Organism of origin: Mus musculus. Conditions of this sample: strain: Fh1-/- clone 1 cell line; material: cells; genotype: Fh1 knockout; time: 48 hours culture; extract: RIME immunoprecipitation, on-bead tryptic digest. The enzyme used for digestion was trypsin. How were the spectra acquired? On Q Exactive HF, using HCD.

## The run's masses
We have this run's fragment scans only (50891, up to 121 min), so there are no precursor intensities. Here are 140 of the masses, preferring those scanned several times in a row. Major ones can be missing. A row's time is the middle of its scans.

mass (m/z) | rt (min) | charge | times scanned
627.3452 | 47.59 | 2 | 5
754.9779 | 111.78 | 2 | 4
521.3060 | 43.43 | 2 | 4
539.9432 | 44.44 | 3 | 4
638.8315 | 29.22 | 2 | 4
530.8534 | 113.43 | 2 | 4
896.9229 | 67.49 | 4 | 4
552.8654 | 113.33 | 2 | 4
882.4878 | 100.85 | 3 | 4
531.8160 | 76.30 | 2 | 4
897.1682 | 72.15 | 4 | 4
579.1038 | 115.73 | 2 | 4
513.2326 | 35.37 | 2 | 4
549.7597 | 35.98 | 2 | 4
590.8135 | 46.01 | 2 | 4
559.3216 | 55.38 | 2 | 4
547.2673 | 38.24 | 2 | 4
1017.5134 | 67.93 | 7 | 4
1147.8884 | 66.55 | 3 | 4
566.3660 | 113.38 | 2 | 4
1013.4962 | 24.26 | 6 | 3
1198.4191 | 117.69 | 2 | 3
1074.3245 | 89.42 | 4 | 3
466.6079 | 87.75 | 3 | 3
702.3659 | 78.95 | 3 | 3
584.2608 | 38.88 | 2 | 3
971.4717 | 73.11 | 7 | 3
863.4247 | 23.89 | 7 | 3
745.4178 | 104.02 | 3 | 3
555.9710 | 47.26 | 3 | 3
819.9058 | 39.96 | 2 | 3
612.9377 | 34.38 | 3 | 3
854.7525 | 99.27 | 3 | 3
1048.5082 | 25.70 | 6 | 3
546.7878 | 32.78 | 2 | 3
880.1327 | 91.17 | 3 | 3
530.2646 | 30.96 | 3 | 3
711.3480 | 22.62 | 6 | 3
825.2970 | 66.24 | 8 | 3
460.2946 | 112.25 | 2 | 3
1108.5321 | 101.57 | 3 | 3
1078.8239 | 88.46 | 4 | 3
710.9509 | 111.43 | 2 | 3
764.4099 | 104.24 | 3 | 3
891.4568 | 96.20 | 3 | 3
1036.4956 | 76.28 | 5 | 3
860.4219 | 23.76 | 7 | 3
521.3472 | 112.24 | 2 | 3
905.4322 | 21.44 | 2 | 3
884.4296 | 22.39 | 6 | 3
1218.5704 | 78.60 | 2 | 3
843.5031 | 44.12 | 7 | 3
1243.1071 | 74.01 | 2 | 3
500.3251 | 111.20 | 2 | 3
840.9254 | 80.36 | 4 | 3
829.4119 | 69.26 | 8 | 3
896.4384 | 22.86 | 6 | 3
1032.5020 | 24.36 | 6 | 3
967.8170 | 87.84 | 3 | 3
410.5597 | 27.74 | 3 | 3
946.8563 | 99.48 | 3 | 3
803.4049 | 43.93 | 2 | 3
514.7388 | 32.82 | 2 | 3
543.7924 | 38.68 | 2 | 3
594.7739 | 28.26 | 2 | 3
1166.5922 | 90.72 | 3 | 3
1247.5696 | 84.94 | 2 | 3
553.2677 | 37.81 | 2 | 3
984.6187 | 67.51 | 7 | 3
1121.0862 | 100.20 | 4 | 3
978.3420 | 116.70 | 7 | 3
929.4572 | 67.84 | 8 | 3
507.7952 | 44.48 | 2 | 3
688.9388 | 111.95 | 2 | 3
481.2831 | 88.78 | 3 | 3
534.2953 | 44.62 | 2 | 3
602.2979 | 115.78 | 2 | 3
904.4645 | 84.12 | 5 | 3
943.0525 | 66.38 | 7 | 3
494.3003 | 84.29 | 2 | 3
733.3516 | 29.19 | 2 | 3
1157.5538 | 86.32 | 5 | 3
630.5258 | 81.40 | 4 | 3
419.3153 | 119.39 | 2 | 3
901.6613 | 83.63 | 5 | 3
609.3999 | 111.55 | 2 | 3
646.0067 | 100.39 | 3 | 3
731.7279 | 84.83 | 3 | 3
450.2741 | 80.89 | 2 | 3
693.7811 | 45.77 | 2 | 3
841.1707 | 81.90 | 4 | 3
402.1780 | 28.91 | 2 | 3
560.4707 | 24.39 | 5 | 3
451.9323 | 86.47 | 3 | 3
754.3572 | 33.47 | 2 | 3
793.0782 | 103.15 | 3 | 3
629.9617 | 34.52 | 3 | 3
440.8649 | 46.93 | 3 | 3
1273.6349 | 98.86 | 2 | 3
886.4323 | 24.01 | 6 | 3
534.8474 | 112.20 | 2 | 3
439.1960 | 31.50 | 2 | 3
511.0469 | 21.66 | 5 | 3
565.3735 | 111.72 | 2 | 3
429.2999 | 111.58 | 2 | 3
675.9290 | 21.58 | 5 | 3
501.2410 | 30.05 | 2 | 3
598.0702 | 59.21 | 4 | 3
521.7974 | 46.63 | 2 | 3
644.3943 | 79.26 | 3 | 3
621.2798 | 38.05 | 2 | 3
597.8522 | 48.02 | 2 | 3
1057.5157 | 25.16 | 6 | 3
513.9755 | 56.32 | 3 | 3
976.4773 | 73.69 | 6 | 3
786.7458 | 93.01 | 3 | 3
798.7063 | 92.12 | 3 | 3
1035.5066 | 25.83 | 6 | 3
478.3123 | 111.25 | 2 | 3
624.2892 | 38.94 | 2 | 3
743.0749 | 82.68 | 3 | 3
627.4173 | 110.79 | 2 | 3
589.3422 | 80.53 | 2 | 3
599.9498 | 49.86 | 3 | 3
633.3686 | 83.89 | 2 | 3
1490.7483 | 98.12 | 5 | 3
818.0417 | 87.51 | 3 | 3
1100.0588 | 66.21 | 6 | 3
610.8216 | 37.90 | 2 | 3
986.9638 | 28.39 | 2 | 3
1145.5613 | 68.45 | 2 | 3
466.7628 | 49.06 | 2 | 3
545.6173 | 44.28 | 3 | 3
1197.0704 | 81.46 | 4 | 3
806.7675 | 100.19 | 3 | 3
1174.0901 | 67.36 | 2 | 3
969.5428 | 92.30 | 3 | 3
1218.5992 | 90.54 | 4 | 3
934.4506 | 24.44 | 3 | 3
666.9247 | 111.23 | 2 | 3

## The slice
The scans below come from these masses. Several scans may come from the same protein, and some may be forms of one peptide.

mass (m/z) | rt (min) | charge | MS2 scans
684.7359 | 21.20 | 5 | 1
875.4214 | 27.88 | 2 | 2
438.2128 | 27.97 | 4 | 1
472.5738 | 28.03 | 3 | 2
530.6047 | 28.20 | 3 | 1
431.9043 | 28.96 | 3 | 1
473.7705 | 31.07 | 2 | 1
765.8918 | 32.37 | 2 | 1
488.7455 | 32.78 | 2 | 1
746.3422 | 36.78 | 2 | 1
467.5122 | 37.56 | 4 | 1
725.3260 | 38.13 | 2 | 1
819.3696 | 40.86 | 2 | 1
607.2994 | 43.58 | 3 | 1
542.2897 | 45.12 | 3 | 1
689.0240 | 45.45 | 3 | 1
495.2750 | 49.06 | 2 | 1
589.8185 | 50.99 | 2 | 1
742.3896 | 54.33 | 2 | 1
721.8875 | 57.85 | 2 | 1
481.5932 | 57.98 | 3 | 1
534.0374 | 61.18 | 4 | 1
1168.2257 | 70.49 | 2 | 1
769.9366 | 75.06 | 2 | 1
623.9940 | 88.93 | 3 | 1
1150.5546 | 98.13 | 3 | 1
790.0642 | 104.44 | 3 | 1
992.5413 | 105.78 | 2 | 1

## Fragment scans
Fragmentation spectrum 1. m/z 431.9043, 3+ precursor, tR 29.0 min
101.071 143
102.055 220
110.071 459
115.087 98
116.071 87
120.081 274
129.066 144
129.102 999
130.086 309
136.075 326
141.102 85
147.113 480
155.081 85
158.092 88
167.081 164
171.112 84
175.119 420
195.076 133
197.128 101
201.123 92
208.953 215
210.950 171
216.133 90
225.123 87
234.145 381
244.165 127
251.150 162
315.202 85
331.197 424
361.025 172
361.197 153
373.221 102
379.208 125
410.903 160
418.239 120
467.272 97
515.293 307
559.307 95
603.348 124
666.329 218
Labelled peaks:
imm. Q 101.071
imm. E 102.055
imm. H 110.071
y1-H2O+ 129.102
y1-NH3+ 130.086
y1+ 147.113
y2-H2O+ 216.133
y2+ 234.145
b2+ 251.150
y3+ 331.197
b3-H2O+ 361.197
b3+ 379.208
y5+ 559.307
Call: HLQAQGVEVPSK isolated at M+1 (0.85)

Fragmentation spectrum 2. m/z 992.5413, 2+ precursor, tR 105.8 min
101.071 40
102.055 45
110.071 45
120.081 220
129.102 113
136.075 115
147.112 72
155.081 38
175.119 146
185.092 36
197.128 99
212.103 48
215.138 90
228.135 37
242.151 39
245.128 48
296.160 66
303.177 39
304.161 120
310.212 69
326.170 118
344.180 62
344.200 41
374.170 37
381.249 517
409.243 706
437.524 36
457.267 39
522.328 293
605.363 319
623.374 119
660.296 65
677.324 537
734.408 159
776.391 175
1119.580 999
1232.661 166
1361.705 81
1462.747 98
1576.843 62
Labelled peaks:
imm. Q 101.071
imm. E 102.055
imm. F 120.081
y1+ 175.119
a2+ 197.128
internal-LT 215.138
internal-PF 245.128
b3+ 296.160
y2+ 304.161
internal-LTE-H2O 326.170
internal-LTE 344.180
internal-PFE 374.170
a4+ 381.249
b4+ 409.243
internal-ILTE 457.267
b5+ 522.328
b6-H2O+ 605.363
b6+ 623.374
y5-NH3+ 660.296
y5+ 677.324
b7-H2O+ 734.408
y6+ 776.391
y9+ 1119.580
y10+ 1232.661
y11+ 1361.705
y12+ 1462.747
Call: (-17.03)-QLAILTELPFVVPFEER (0.99)

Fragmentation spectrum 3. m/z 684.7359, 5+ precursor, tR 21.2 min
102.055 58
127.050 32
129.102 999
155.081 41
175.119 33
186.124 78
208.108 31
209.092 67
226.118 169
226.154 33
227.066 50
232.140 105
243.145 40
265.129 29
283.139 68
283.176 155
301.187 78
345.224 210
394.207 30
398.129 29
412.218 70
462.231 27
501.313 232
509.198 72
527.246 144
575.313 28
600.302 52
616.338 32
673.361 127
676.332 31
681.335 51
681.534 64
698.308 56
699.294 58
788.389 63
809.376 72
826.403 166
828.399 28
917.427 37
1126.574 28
Labelled peaks: nothing assigned
Call: unidentified

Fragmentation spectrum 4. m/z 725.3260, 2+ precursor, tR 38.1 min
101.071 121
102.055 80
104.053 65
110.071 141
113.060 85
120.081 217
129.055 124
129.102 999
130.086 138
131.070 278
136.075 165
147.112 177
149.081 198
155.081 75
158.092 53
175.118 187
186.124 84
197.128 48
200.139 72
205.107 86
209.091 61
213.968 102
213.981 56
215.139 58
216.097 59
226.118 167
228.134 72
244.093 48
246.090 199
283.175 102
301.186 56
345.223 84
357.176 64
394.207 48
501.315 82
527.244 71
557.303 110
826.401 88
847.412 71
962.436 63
Labelled peaks:
imm. Q 101.071
imm. E 102.055
imm. M 104.053
y1-H2O+ 129.102
y1-NH3+ 130.086
y1+ 147.112
b2+ 246.090
y7+ 847.412
y8+ 962.436
Call: MNIEDVQEEQSK (0.90)

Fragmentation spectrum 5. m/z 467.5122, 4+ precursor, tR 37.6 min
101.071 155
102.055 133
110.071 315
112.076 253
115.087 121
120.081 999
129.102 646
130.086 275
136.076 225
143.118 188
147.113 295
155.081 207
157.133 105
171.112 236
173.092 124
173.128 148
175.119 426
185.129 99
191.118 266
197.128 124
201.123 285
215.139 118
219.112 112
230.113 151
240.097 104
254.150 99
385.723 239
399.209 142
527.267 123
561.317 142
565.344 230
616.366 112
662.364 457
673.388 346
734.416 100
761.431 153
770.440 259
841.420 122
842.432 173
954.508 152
Labelled peaks:
imm. Q 101.071
imm. E 102.055
b2++ 129.102
y1-NH3+ 130.086
y1+ 147.113
y7++ 385.723
y5+ 616.366
y6+ 673.388
y7+ 770.440
Call: KKVDNADLAAAPGLEQVK (0.90)

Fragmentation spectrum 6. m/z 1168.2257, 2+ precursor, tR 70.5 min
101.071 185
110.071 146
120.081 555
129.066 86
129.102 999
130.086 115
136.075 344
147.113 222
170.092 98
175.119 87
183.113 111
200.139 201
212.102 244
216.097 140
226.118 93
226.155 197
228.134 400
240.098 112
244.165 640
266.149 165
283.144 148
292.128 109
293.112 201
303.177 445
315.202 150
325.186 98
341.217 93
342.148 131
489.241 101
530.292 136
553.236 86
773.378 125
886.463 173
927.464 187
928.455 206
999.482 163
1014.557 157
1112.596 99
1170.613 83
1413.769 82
Labelled peaks: nothing assigned
Call: no peptide assigned

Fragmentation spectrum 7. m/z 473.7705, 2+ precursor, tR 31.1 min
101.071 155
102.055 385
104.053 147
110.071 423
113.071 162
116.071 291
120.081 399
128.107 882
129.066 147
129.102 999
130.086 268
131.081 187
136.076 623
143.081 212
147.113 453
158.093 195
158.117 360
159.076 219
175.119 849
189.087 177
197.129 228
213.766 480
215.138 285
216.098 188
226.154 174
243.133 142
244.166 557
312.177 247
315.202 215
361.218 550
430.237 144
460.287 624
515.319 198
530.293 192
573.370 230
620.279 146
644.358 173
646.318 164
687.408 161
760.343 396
Labelled peaks:
a2+ 131.081
y1-NH3+ 158.093
b2+ 159.076
y1+ 175.119
y3+ 361.218
y4+ 460.287
y5+ 573.370
y6+ 687.408
Call: ASTNLVSVR (0.99)

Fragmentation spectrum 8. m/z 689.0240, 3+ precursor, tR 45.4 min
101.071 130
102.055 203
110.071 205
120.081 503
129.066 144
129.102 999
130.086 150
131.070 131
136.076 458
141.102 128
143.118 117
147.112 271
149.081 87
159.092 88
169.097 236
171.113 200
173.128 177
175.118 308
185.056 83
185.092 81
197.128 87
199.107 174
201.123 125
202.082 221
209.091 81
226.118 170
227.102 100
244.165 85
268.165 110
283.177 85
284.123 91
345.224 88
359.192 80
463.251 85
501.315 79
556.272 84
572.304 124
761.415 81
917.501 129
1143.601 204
Labelled peaks:
imm. Q 101.071
imm. E 102.055
y1-H2O+ 129.102
y1-NH3+ 130.086
y1+ 147.112
b2-NH3+ 185.056
b2+ 202.082
internal-PAV 268.165
internal-PEG 284.123
y4+ 463.251
b6+ 556.272
y11++ 572.304
y7+ 761.415
y9+ 917.501
y11+ 1143.601
Call: NSSPAVPAPTPEGVQAVNTTK (0.90)

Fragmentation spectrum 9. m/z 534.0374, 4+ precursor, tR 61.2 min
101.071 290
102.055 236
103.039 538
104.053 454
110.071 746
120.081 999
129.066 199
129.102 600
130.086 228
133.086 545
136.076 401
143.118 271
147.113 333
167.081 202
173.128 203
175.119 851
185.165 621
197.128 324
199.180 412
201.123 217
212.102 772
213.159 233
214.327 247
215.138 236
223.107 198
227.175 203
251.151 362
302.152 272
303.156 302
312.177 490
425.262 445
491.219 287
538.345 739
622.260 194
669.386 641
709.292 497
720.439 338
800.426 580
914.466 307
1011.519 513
Labelled peaks:
imm. M 104.053
imm. H 110.071
internal-SL-CO 173.128
y1+ 175.119
a2+ 185.165
internal-LI-CO 199.180
internal-SL 201.123
internal-PN 212.102
b2+ 213.159
internal-LI 227.175
internal-IH 251.151
y2+ 312.177
y3+ 425.262
y4+ 538.345
y5+ 669.386
b7+ 720.439
y6+ 800.426
y7+ 914.466
y8+ 1011.519
Call: VLIHSLGLDSSPNMMLLHR (0.99)

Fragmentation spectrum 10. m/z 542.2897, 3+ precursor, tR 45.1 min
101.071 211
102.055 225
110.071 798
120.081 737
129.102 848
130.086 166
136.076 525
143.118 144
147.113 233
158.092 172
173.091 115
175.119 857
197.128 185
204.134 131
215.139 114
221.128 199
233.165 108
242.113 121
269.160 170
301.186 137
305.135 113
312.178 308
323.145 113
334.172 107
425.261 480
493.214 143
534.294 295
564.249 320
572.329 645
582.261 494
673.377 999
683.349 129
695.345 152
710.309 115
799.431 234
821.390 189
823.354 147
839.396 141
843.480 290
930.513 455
Labelled peaks:
imm. H 110.071
imm. F 120.081
a2+ 158.092
internal-TA 173.091
y1+ 175.119
internal-LT-H2O 197.128
internal-LT 215.139
b3-H2O+ 305.135
y2+ 312.178
b3+ 323.145
y3+ 425.261
b5-H2O+ 493.214
b6-H2O+ 564.249
y4+ 572.329
b6+ 582.261
y5+ 673.377
b7+ 695.345
b9-H2O+ 821.390
b9+ 839.396
y7+ 843.480
y8+ 930.513
Call: NAHSTAISGLTFLHR (0.99)

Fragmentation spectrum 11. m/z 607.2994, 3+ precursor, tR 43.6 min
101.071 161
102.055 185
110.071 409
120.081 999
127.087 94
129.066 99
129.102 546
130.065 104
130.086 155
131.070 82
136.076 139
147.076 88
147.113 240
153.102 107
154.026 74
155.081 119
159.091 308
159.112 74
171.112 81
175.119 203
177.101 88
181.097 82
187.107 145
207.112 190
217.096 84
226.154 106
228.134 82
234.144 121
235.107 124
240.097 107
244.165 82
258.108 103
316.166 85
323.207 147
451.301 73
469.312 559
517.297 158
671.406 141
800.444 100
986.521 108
Labelled peaks:
imm. Q 101.071
imm. E 102.055
imm. F 120.081
y1-H2O+ 129.102
y1-NH3+ 130.086
y1+ 147.113
imm. W 159.091
internal-SV-CO 159.112
internal-SV 187.107
a2+ 207.112
b2-H2O+ 217.096
internal-PK 226.154
internal-VQ 228.134
b2+ 235.107
internal-QE-H2O 240.097
internal-QE 258.108
b3-H2O+ 316.166
internal-PPK 323.207
y4-H2O+ 451.301
y4+ 469.312
y6+ 671.406
y7+ 800.444
y8+ 986.521
Call: FSVQEQDWETTPPKK (0.90)

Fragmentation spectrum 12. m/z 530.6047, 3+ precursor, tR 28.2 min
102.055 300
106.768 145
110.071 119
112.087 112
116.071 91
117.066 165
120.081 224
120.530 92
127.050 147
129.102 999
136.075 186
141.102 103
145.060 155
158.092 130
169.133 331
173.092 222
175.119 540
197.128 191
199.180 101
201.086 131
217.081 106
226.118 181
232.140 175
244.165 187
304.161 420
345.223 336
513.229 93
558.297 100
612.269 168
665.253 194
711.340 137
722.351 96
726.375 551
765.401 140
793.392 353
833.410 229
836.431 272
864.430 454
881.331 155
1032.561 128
Labelled peaks:
imm. E 102.055
imm. R-NH3 112.087
y1-NH3+ 158.092
a2+ 173.092
y1+ 175.119
b2+ 201.086
y2+ 304.161
y4-NH3+ 513.229
b8+ 722.351
y6+ 726.375
a9+ 765.401
b9+ 793.392
a10+ 836.431
b10+ 864.430
Call: AEGPRPGGAAPVPEER (0.90)
Further peaks fit a co-eluting peptide: ADRDPGVSEDMDER/3 at m/z 531.23, with b6+ 612.269, y5+ 665.253, b7+ 711.340, y7+ 881.331

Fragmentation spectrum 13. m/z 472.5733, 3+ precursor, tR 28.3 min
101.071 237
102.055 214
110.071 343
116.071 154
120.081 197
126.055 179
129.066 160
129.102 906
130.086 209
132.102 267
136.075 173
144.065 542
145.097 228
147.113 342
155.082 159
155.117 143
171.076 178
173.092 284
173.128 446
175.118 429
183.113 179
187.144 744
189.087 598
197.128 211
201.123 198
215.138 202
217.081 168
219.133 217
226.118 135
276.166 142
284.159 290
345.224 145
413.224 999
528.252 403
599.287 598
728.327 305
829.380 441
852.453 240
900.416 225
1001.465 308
Labelled peaks:
imm. E 102.055
imm. H 110.071
internal-TA-CO 145.097
internal-TA-H2O 155.082
internal-ST-H2O 171.076
internal-TA 173.092
a2+ 173.128
y1+ 175.118
b2-H2O+ 183.113
internal-TL-CO 187.144
internal-ST 189.087
internal-TL-H2O 197.128
b2+ 201.123
internal-TL 215.138
y2+ 276.166
b3-H2O+ 284.159
y3+ 413.224
y4+ 528.252
y5+ 599.287
y6+ 728.327
y7+ 829.380
y8+ 900.416
y9+ 1001.465
Call: LSTLTATEAN(+0.98)HTR (0.99)

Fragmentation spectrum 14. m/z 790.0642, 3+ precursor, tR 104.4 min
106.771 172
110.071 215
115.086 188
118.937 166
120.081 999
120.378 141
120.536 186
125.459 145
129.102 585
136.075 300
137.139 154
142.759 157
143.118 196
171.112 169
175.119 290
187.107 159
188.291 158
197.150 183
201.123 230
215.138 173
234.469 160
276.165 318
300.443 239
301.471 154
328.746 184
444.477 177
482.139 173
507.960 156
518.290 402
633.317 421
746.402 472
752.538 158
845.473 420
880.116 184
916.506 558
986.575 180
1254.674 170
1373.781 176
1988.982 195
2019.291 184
Labelled peaks:
imm. F 120.081
y1+ 175.119
y2+ 276.165
y4+ 518.290
y5+ 633.317
y6+ 746.402
y7+ 845.473
y8+ 916.506
Call: DSGILGLAM(+15.99)DDFSIAVLDIETR isolated at M+1 (0.90)

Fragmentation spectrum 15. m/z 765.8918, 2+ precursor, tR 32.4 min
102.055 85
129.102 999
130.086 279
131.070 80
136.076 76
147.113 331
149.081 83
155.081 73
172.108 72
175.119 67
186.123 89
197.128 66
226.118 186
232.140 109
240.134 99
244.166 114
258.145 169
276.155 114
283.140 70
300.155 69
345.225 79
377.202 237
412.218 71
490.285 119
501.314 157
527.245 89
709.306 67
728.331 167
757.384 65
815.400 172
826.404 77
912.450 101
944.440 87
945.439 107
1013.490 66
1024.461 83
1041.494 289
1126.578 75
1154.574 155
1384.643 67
Labelled peaks:
imm. E 102.055
y1-H2O+ 129.102
y1-NH3+ 130.086
y1+ 147.113
a2+ 172.108
y2-H2O+ 258.145
y2+ 276.155
internal-DAL 300.155
y3+ 377.202
y4+ 490.285
b6+ 728.331
precursor-NH3++ 757.384
b8+ 912.450
b9-NH3+ 1024.461
b9+ 1041.494
a10+ 1126.578
b10+ 1154.574
Call: QAQREDALELTEK (0.99)

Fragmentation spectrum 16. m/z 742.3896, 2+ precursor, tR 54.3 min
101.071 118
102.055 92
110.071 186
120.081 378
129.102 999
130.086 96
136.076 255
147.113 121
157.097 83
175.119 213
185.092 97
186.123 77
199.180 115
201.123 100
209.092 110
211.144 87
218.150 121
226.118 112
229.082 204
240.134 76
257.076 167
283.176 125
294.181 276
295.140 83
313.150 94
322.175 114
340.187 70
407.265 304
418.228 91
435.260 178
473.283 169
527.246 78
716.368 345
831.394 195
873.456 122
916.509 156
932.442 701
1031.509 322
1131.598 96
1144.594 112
Labelled peaks:
a1+ 102.055
y1+ 175.119
b2-H2O+ 209.092
b3-H2O+ 322.175
b3+ 340.187
b4-H2O+ 435.260
y4+ 473.283
y7+ 716.368
y8+ 831.394
y9+ 932.442
y10+ 1031.509
y11+ 1144.594
Call: EPLLVTN(+0.98)GADNALR (0.99)

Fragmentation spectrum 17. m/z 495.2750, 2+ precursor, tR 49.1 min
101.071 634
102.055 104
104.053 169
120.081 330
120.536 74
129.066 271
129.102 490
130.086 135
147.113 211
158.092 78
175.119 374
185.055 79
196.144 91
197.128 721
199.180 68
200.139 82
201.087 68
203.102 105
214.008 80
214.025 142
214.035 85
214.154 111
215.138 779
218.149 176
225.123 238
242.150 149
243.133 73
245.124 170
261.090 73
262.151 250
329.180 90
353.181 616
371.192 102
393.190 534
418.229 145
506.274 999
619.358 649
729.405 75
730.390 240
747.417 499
Labelled peaks:
imm. Q 101.071
a1+ 102.055
imm. M 104.053
y1-NH3+ 158.092
y1+ 175.119
internal-IQ-CO 214.154
a2+ 215.138
b2-H2O+ 225.123
internal-IQ 242.150
b2+ 243.133
y2-NH3+ 245.124
y2+ 262.151
b3-H2O+ 353.181
b3+ 371.192
y3+ 393.190
y4+ 506.274
y5+ 619.358
y6-H2O+ 729.405
y6-NH3+ 730.390
y6+ 747.417
Call: EIQILMSR (0.99)

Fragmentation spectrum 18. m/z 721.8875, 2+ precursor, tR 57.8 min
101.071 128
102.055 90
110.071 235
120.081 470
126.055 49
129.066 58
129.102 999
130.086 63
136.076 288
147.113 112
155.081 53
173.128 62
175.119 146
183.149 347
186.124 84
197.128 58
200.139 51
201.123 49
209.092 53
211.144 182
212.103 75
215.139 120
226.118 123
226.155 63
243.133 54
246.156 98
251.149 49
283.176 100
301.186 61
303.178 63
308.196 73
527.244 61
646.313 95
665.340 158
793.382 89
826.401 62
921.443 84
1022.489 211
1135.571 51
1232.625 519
Labelled peaks:
imm. Q 101.071
imm. E 102.055
imm. F 120.081
y1+ 175.119
a2+ 183.149
internal-IT-H2O 197.128
b2+ 211.144
internal-IT 215.139
y2+ 246.156
b3+ 308.196
y6+ 646.313
y12++ 665.340
y7+ 793.382
y8+ 921.443
y9+ 1022.489
y10+ 1135.571
y11+ 1232.625
Call: LPPITQFAAEEAR (0.99)

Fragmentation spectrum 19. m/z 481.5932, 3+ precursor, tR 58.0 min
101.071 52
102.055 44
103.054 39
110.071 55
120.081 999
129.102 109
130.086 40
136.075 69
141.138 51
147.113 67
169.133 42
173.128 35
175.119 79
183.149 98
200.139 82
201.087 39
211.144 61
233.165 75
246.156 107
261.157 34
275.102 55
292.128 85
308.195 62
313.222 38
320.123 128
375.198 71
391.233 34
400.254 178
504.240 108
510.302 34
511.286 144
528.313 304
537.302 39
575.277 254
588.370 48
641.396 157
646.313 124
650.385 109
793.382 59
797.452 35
The same neutral mass as scan 18, at another charge and at about the same time. Recurring here: that scan's b2+, b3+, y1+, y2+, y6+ and y7+.
Labelled peaks:
imm. Q 101.071
imm. E 102.055
imm. F 120.081
y1+ 175.119
a2+ 183.149
internal-AE 201.087
b2+ 211.144
y2+ 246.156
b3+ 308.195
y3+ 375.198
y4+ 504.240
internal-PPITQ 537.302
y5+ 575.277
y6+ 646.313
b6+ 650.385
y7+ 793.382
b7+ 797.452
Call: LPPITQFAAEEAR (0.99)

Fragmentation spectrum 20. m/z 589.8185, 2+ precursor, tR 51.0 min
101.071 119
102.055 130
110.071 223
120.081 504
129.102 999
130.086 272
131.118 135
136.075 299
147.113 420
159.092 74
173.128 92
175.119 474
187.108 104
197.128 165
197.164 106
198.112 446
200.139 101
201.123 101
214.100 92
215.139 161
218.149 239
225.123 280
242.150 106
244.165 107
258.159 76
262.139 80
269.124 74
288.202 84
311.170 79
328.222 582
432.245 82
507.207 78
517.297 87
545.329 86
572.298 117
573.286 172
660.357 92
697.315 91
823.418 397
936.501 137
Labelled peaks:
y1-H2O+ 129.102
y1-NH3+ 130.086
imm. Y 136.075
y1+ 147.113
y2-H2O+ 200.139
y2-NH3+ 201.123
a1+ 215.139
y2+ 218.149
a2+ 328.222
y4+ 432.245
internal-YDID 507.207
y5+ 545.329
y6+ 660.357
y7+ 823.418
y8+ 936.501
Call: K(+114.03)LYDIDVAK (0.90)

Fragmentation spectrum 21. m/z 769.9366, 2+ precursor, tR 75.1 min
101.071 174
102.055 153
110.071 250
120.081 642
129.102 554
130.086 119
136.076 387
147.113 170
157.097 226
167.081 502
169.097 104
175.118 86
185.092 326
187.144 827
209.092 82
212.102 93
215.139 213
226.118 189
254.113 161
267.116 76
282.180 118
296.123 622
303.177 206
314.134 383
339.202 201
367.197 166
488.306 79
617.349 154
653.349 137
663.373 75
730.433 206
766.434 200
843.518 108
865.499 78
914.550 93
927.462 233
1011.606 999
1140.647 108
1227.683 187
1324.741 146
Labelled peaks:
imm. E 102.055
y1-H2O+ 129.102
y1-NH3+ 130.086
y1+ 147.113
a2+ 187.144
b2+ 215.139
internal-PAL 282.180
internal-PSE-H2O 296.123
internal-PSE 314.134
y4+ 488.306
y5+ 617.349
internal-PALLEE 653.349
y6+ 730.433
y7+ 843.518
y8+ 914.550
y9+ 1011.606
y10+ 1140.647
y11+ 1227.683
y12+ 1324.741
Call: TLPSEPALLEELVK (0.99)

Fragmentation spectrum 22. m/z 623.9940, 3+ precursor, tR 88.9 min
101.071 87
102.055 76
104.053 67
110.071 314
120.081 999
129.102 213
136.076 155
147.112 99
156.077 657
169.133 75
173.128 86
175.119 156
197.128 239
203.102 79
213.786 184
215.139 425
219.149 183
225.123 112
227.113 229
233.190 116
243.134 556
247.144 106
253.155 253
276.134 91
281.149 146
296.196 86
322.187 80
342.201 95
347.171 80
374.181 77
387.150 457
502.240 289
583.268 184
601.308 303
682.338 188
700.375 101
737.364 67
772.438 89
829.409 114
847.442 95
Labelled peaks:
a1+ 102.055
imm. H 110.071
imm. F 120.081
y1+ 156.077
internal-VP-CO 169.133
internal-VP 197.128
a2+ 215.139
internal-VF-CO 219.149
b2-H2O+ 225.123
y2+ 227.113
b2+ 243.134
internal-VF 247.144
internal-GAF 276.134
internal-PVV 296.196
b3+ 342.201
internal-GAFA 347.171
y3+ 374.181
internal-PSSD 387.150
y5+ 502.240
internal-PSSDPV 583.268
y6+ 601.308
y7+ 700.375
y8+ 847.442
Call: ELVPSSDPVVFVVGAFAH (0.99)

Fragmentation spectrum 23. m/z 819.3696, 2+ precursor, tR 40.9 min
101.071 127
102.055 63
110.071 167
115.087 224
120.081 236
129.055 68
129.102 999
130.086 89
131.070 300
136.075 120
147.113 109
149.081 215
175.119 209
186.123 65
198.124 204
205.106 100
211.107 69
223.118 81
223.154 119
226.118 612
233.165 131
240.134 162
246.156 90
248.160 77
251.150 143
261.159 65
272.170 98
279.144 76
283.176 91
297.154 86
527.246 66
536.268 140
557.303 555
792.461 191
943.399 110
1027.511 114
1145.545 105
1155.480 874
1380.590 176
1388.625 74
Labelled peaks:
imm. Q 101.071
a1+ 102.055
imm. Y 136.075
y1+ 175.119
b2-H2O+ 240.134
y4+ 536.268
y7+ 943.399
y9+ 1155.480
y11+ 1380.590
Call: EKPQPDEYDMMVR (0.90)

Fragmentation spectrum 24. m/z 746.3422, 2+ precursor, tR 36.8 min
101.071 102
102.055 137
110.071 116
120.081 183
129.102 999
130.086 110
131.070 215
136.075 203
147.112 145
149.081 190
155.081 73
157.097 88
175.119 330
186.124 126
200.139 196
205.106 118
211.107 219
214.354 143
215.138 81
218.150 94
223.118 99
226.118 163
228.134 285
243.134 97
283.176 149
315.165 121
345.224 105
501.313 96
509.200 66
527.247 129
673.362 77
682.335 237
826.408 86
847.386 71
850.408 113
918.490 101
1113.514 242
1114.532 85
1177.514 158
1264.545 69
Labelled peaks:
imm. E 102.055
y1+ 175.119
a2+ 200.139
b2-NH3+ 211.107
b2+ 228.134
b3+ 315.165
b5+ 527.247
y8+ 850.408
y11-CH4SO+ 1113.514
y11+ 1177.514
y12+ 1264.545
Call: NLSPDDGGSVEVM(+15.99)R (0.90)

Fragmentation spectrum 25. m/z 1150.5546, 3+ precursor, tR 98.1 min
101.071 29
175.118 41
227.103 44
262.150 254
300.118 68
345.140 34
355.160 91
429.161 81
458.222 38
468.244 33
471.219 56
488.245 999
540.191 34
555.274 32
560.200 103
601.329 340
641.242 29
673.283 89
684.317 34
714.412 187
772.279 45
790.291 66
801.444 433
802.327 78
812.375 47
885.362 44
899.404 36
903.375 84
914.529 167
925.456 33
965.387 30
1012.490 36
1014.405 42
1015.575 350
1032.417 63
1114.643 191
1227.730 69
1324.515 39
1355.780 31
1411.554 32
Labelled peaks:
imm. Q 101.071
y1+ 175.118
internal-EP 227.103
y2+ 262.150
internal-PSD 300.118
internal-SEQ 345.140
internal-PEQ 355.160
internal-EPSD 429.161
internal-EQLS 458.222
internal-PEQL 468.244
y4-NH3+ 471.219
y4+ 488.245
internal-PEQLS 555.274
internal-PSDEM 560.200
y5+ 601.329
b6-H2O+ 641.242
internal-PSDEMI 673.283
internal-PEQLSE 684.317
y6+ 714.412
b7-H2O+ 772.279
b7+ 790.291
y7+ 801.444
b8-H2O+ 885.362
b8+ 903.375
y8+ 914.529
b9-H2O+ 1014.405
y9+ 1015.575
b9+ 1032.417
y10+ 1114.643
y11+ 1227.730
b11+ 1324.515
y12+ 1355.780
b12+ 1411.554
Call: TEPSDEMIEYESPEQLSEQLVTLSLLPESR (0.99)

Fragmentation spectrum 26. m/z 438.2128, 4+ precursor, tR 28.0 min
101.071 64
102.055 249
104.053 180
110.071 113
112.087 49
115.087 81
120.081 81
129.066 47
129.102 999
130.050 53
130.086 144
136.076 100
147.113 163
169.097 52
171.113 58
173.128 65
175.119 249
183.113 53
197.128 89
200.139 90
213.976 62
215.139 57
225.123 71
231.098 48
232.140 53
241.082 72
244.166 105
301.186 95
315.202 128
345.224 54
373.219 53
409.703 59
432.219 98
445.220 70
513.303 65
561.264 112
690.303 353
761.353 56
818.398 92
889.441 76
Labelled peaks:
imm. Q 101.071
imm. E 102.055
imm. M 104.053
imm. R-NH3 112.087
y1+ 175.119
y6++ 409.703
y3+ 432.219
y7++ 445.220
y4+ 561.264
y5+ 690.303
y6+ 818.398
y7+ 889.441
Call: MKTEEELAKEEQER (0.90)

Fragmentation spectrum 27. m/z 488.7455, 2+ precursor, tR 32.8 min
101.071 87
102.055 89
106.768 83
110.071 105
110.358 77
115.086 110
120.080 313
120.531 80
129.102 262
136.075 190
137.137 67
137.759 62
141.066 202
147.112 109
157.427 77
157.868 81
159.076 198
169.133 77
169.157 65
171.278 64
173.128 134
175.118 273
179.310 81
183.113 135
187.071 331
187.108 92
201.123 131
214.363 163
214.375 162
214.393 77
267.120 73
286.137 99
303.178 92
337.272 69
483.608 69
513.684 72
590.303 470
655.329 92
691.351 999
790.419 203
Labelled peaks:
imm. Q 101.071
a2+ 159.076
internal-VT-CO 173.128
y1+ 175.118
internal-VT-H2O 183.113
b2+ 187.071
internal-VT 201.123
b3+ 286.137
y2+ 303.178
y4+ 590.303
y5+ 691.351
y6+ 790.419
Call: ADVTTWQR (0.99)

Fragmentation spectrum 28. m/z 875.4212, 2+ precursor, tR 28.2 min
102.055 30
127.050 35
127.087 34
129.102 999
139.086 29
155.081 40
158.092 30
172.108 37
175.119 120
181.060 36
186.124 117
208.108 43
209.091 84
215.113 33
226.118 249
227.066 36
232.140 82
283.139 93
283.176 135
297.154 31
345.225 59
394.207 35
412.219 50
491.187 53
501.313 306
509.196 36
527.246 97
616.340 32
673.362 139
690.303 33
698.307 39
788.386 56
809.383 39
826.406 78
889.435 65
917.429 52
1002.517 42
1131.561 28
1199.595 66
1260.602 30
The same neutral mass as scan 26, at another charge and at about the same time. The peaks in common include scan 26's y1+, y5+ and y7+.
Labelled peaks:
imm. E 102.055
y1-NH3+ 158.092
y1+ 175.119
y5+ 690.303
y7+ 889.435
y8+ 1002.517
y9+ 1131.561
y10+ 1260.602
Call: MKTEEELAKEEQER (0.90)

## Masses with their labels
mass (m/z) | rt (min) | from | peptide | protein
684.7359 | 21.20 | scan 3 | not assigned | -
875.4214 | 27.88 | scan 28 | MKTEEELAKEEQER | Nop14
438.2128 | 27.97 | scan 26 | MKTEEELAKEEQER | Nop14
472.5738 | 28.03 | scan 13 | LSTLTATEAN(+0.98)HTR | Nop14
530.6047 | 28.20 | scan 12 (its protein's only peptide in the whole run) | AEGPRPGGAAPVPEER | Rab34 (rests on one peptide)
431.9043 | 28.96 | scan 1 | HLQAQGVEVPSK isolated at M+1 | -
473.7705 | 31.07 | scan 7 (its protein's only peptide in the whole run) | ASTNLVSVR | Fam83d (rests on one peptide)
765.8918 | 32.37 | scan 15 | QAQREDALELTEK | Nop14
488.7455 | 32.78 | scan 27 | ADVTTWQR | Nop14
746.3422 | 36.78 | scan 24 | NLSPDDGGSVEVM(+15.99)R | Wdr36
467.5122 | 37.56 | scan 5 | KKVDNADLAAAPGLEQVK | Custos
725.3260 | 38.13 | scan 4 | MNIEDVQEEQSK | Nop14
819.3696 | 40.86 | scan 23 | EKPQPDEYDMMVR | Nop14
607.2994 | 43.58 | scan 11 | FSVQEQDWETTPPKK | Emg1
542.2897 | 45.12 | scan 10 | NAHSTAISGLTFLHR | Wdr36
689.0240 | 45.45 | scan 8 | NSSPAVPAPTPEGVQAVNTTK | Tcof1
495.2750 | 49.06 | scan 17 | EIQILMSR | Nop14
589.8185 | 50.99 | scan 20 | K(+114.03)LYDIDVAK | Rpl23a
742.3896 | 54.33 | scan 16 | EPLLVTN(+0.98)GADNALR | Wdr36
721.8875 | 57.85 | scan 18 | LPPITQFAAEEAR | Wdr36
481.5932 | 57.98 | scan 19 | LPPITQFAAEEAR | Wdr36
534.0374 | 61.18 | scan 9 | VLIHSLGLDSSPNMMLLHR | Wdr36
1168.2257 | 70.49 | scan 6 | not assigned | -
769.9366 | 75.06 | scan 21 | TLPSEPALLEELVK | Wdr36
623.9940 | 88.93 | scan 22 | ELVPSSDPVVFVVGAFAH | Emg1
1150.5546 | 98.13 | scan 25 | TEPSDEMIEYESPEQLSEQLVTLSLLPESR | Wdr36
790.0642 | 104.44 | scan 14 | DSGILGLAM(+15.99)DDFSIAVLDIETR isolated at M+1 | Wdr36
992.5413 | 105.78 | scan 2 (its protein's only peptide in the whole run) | (-17.03)-QLAILTELPFVVPFEER | Ube3c (rests on one peptide)

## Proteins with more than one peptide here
- Scans 4, 13, 15, 17, 23, 26, 27 and 28: 7 peptides of Nucleolar protein 14 (Nop14, Q8R3N1). These scans cover residues 206-218, 225-232, 244-256, 270-283, 336-347, 657-664 and 675-687 of its 860 residues.
- Scans 9, 10, 14, 16, 18, 19, 21, 24 and 25: 8 peptides of WD repeat domain 36 (Wdr36, Q3TAQ9). These scans cover residues 277-305, 388-400, 520-560, 680-709, 809-822 and 855-868 of its 899 residues.
- Scans 11 and 22: 2 peptides of Ribosomal RNA small subunit methyltransferase NEP1 (Emg1, O35130). These scans cover residues 15-29 and 188-205 of its 244 residues.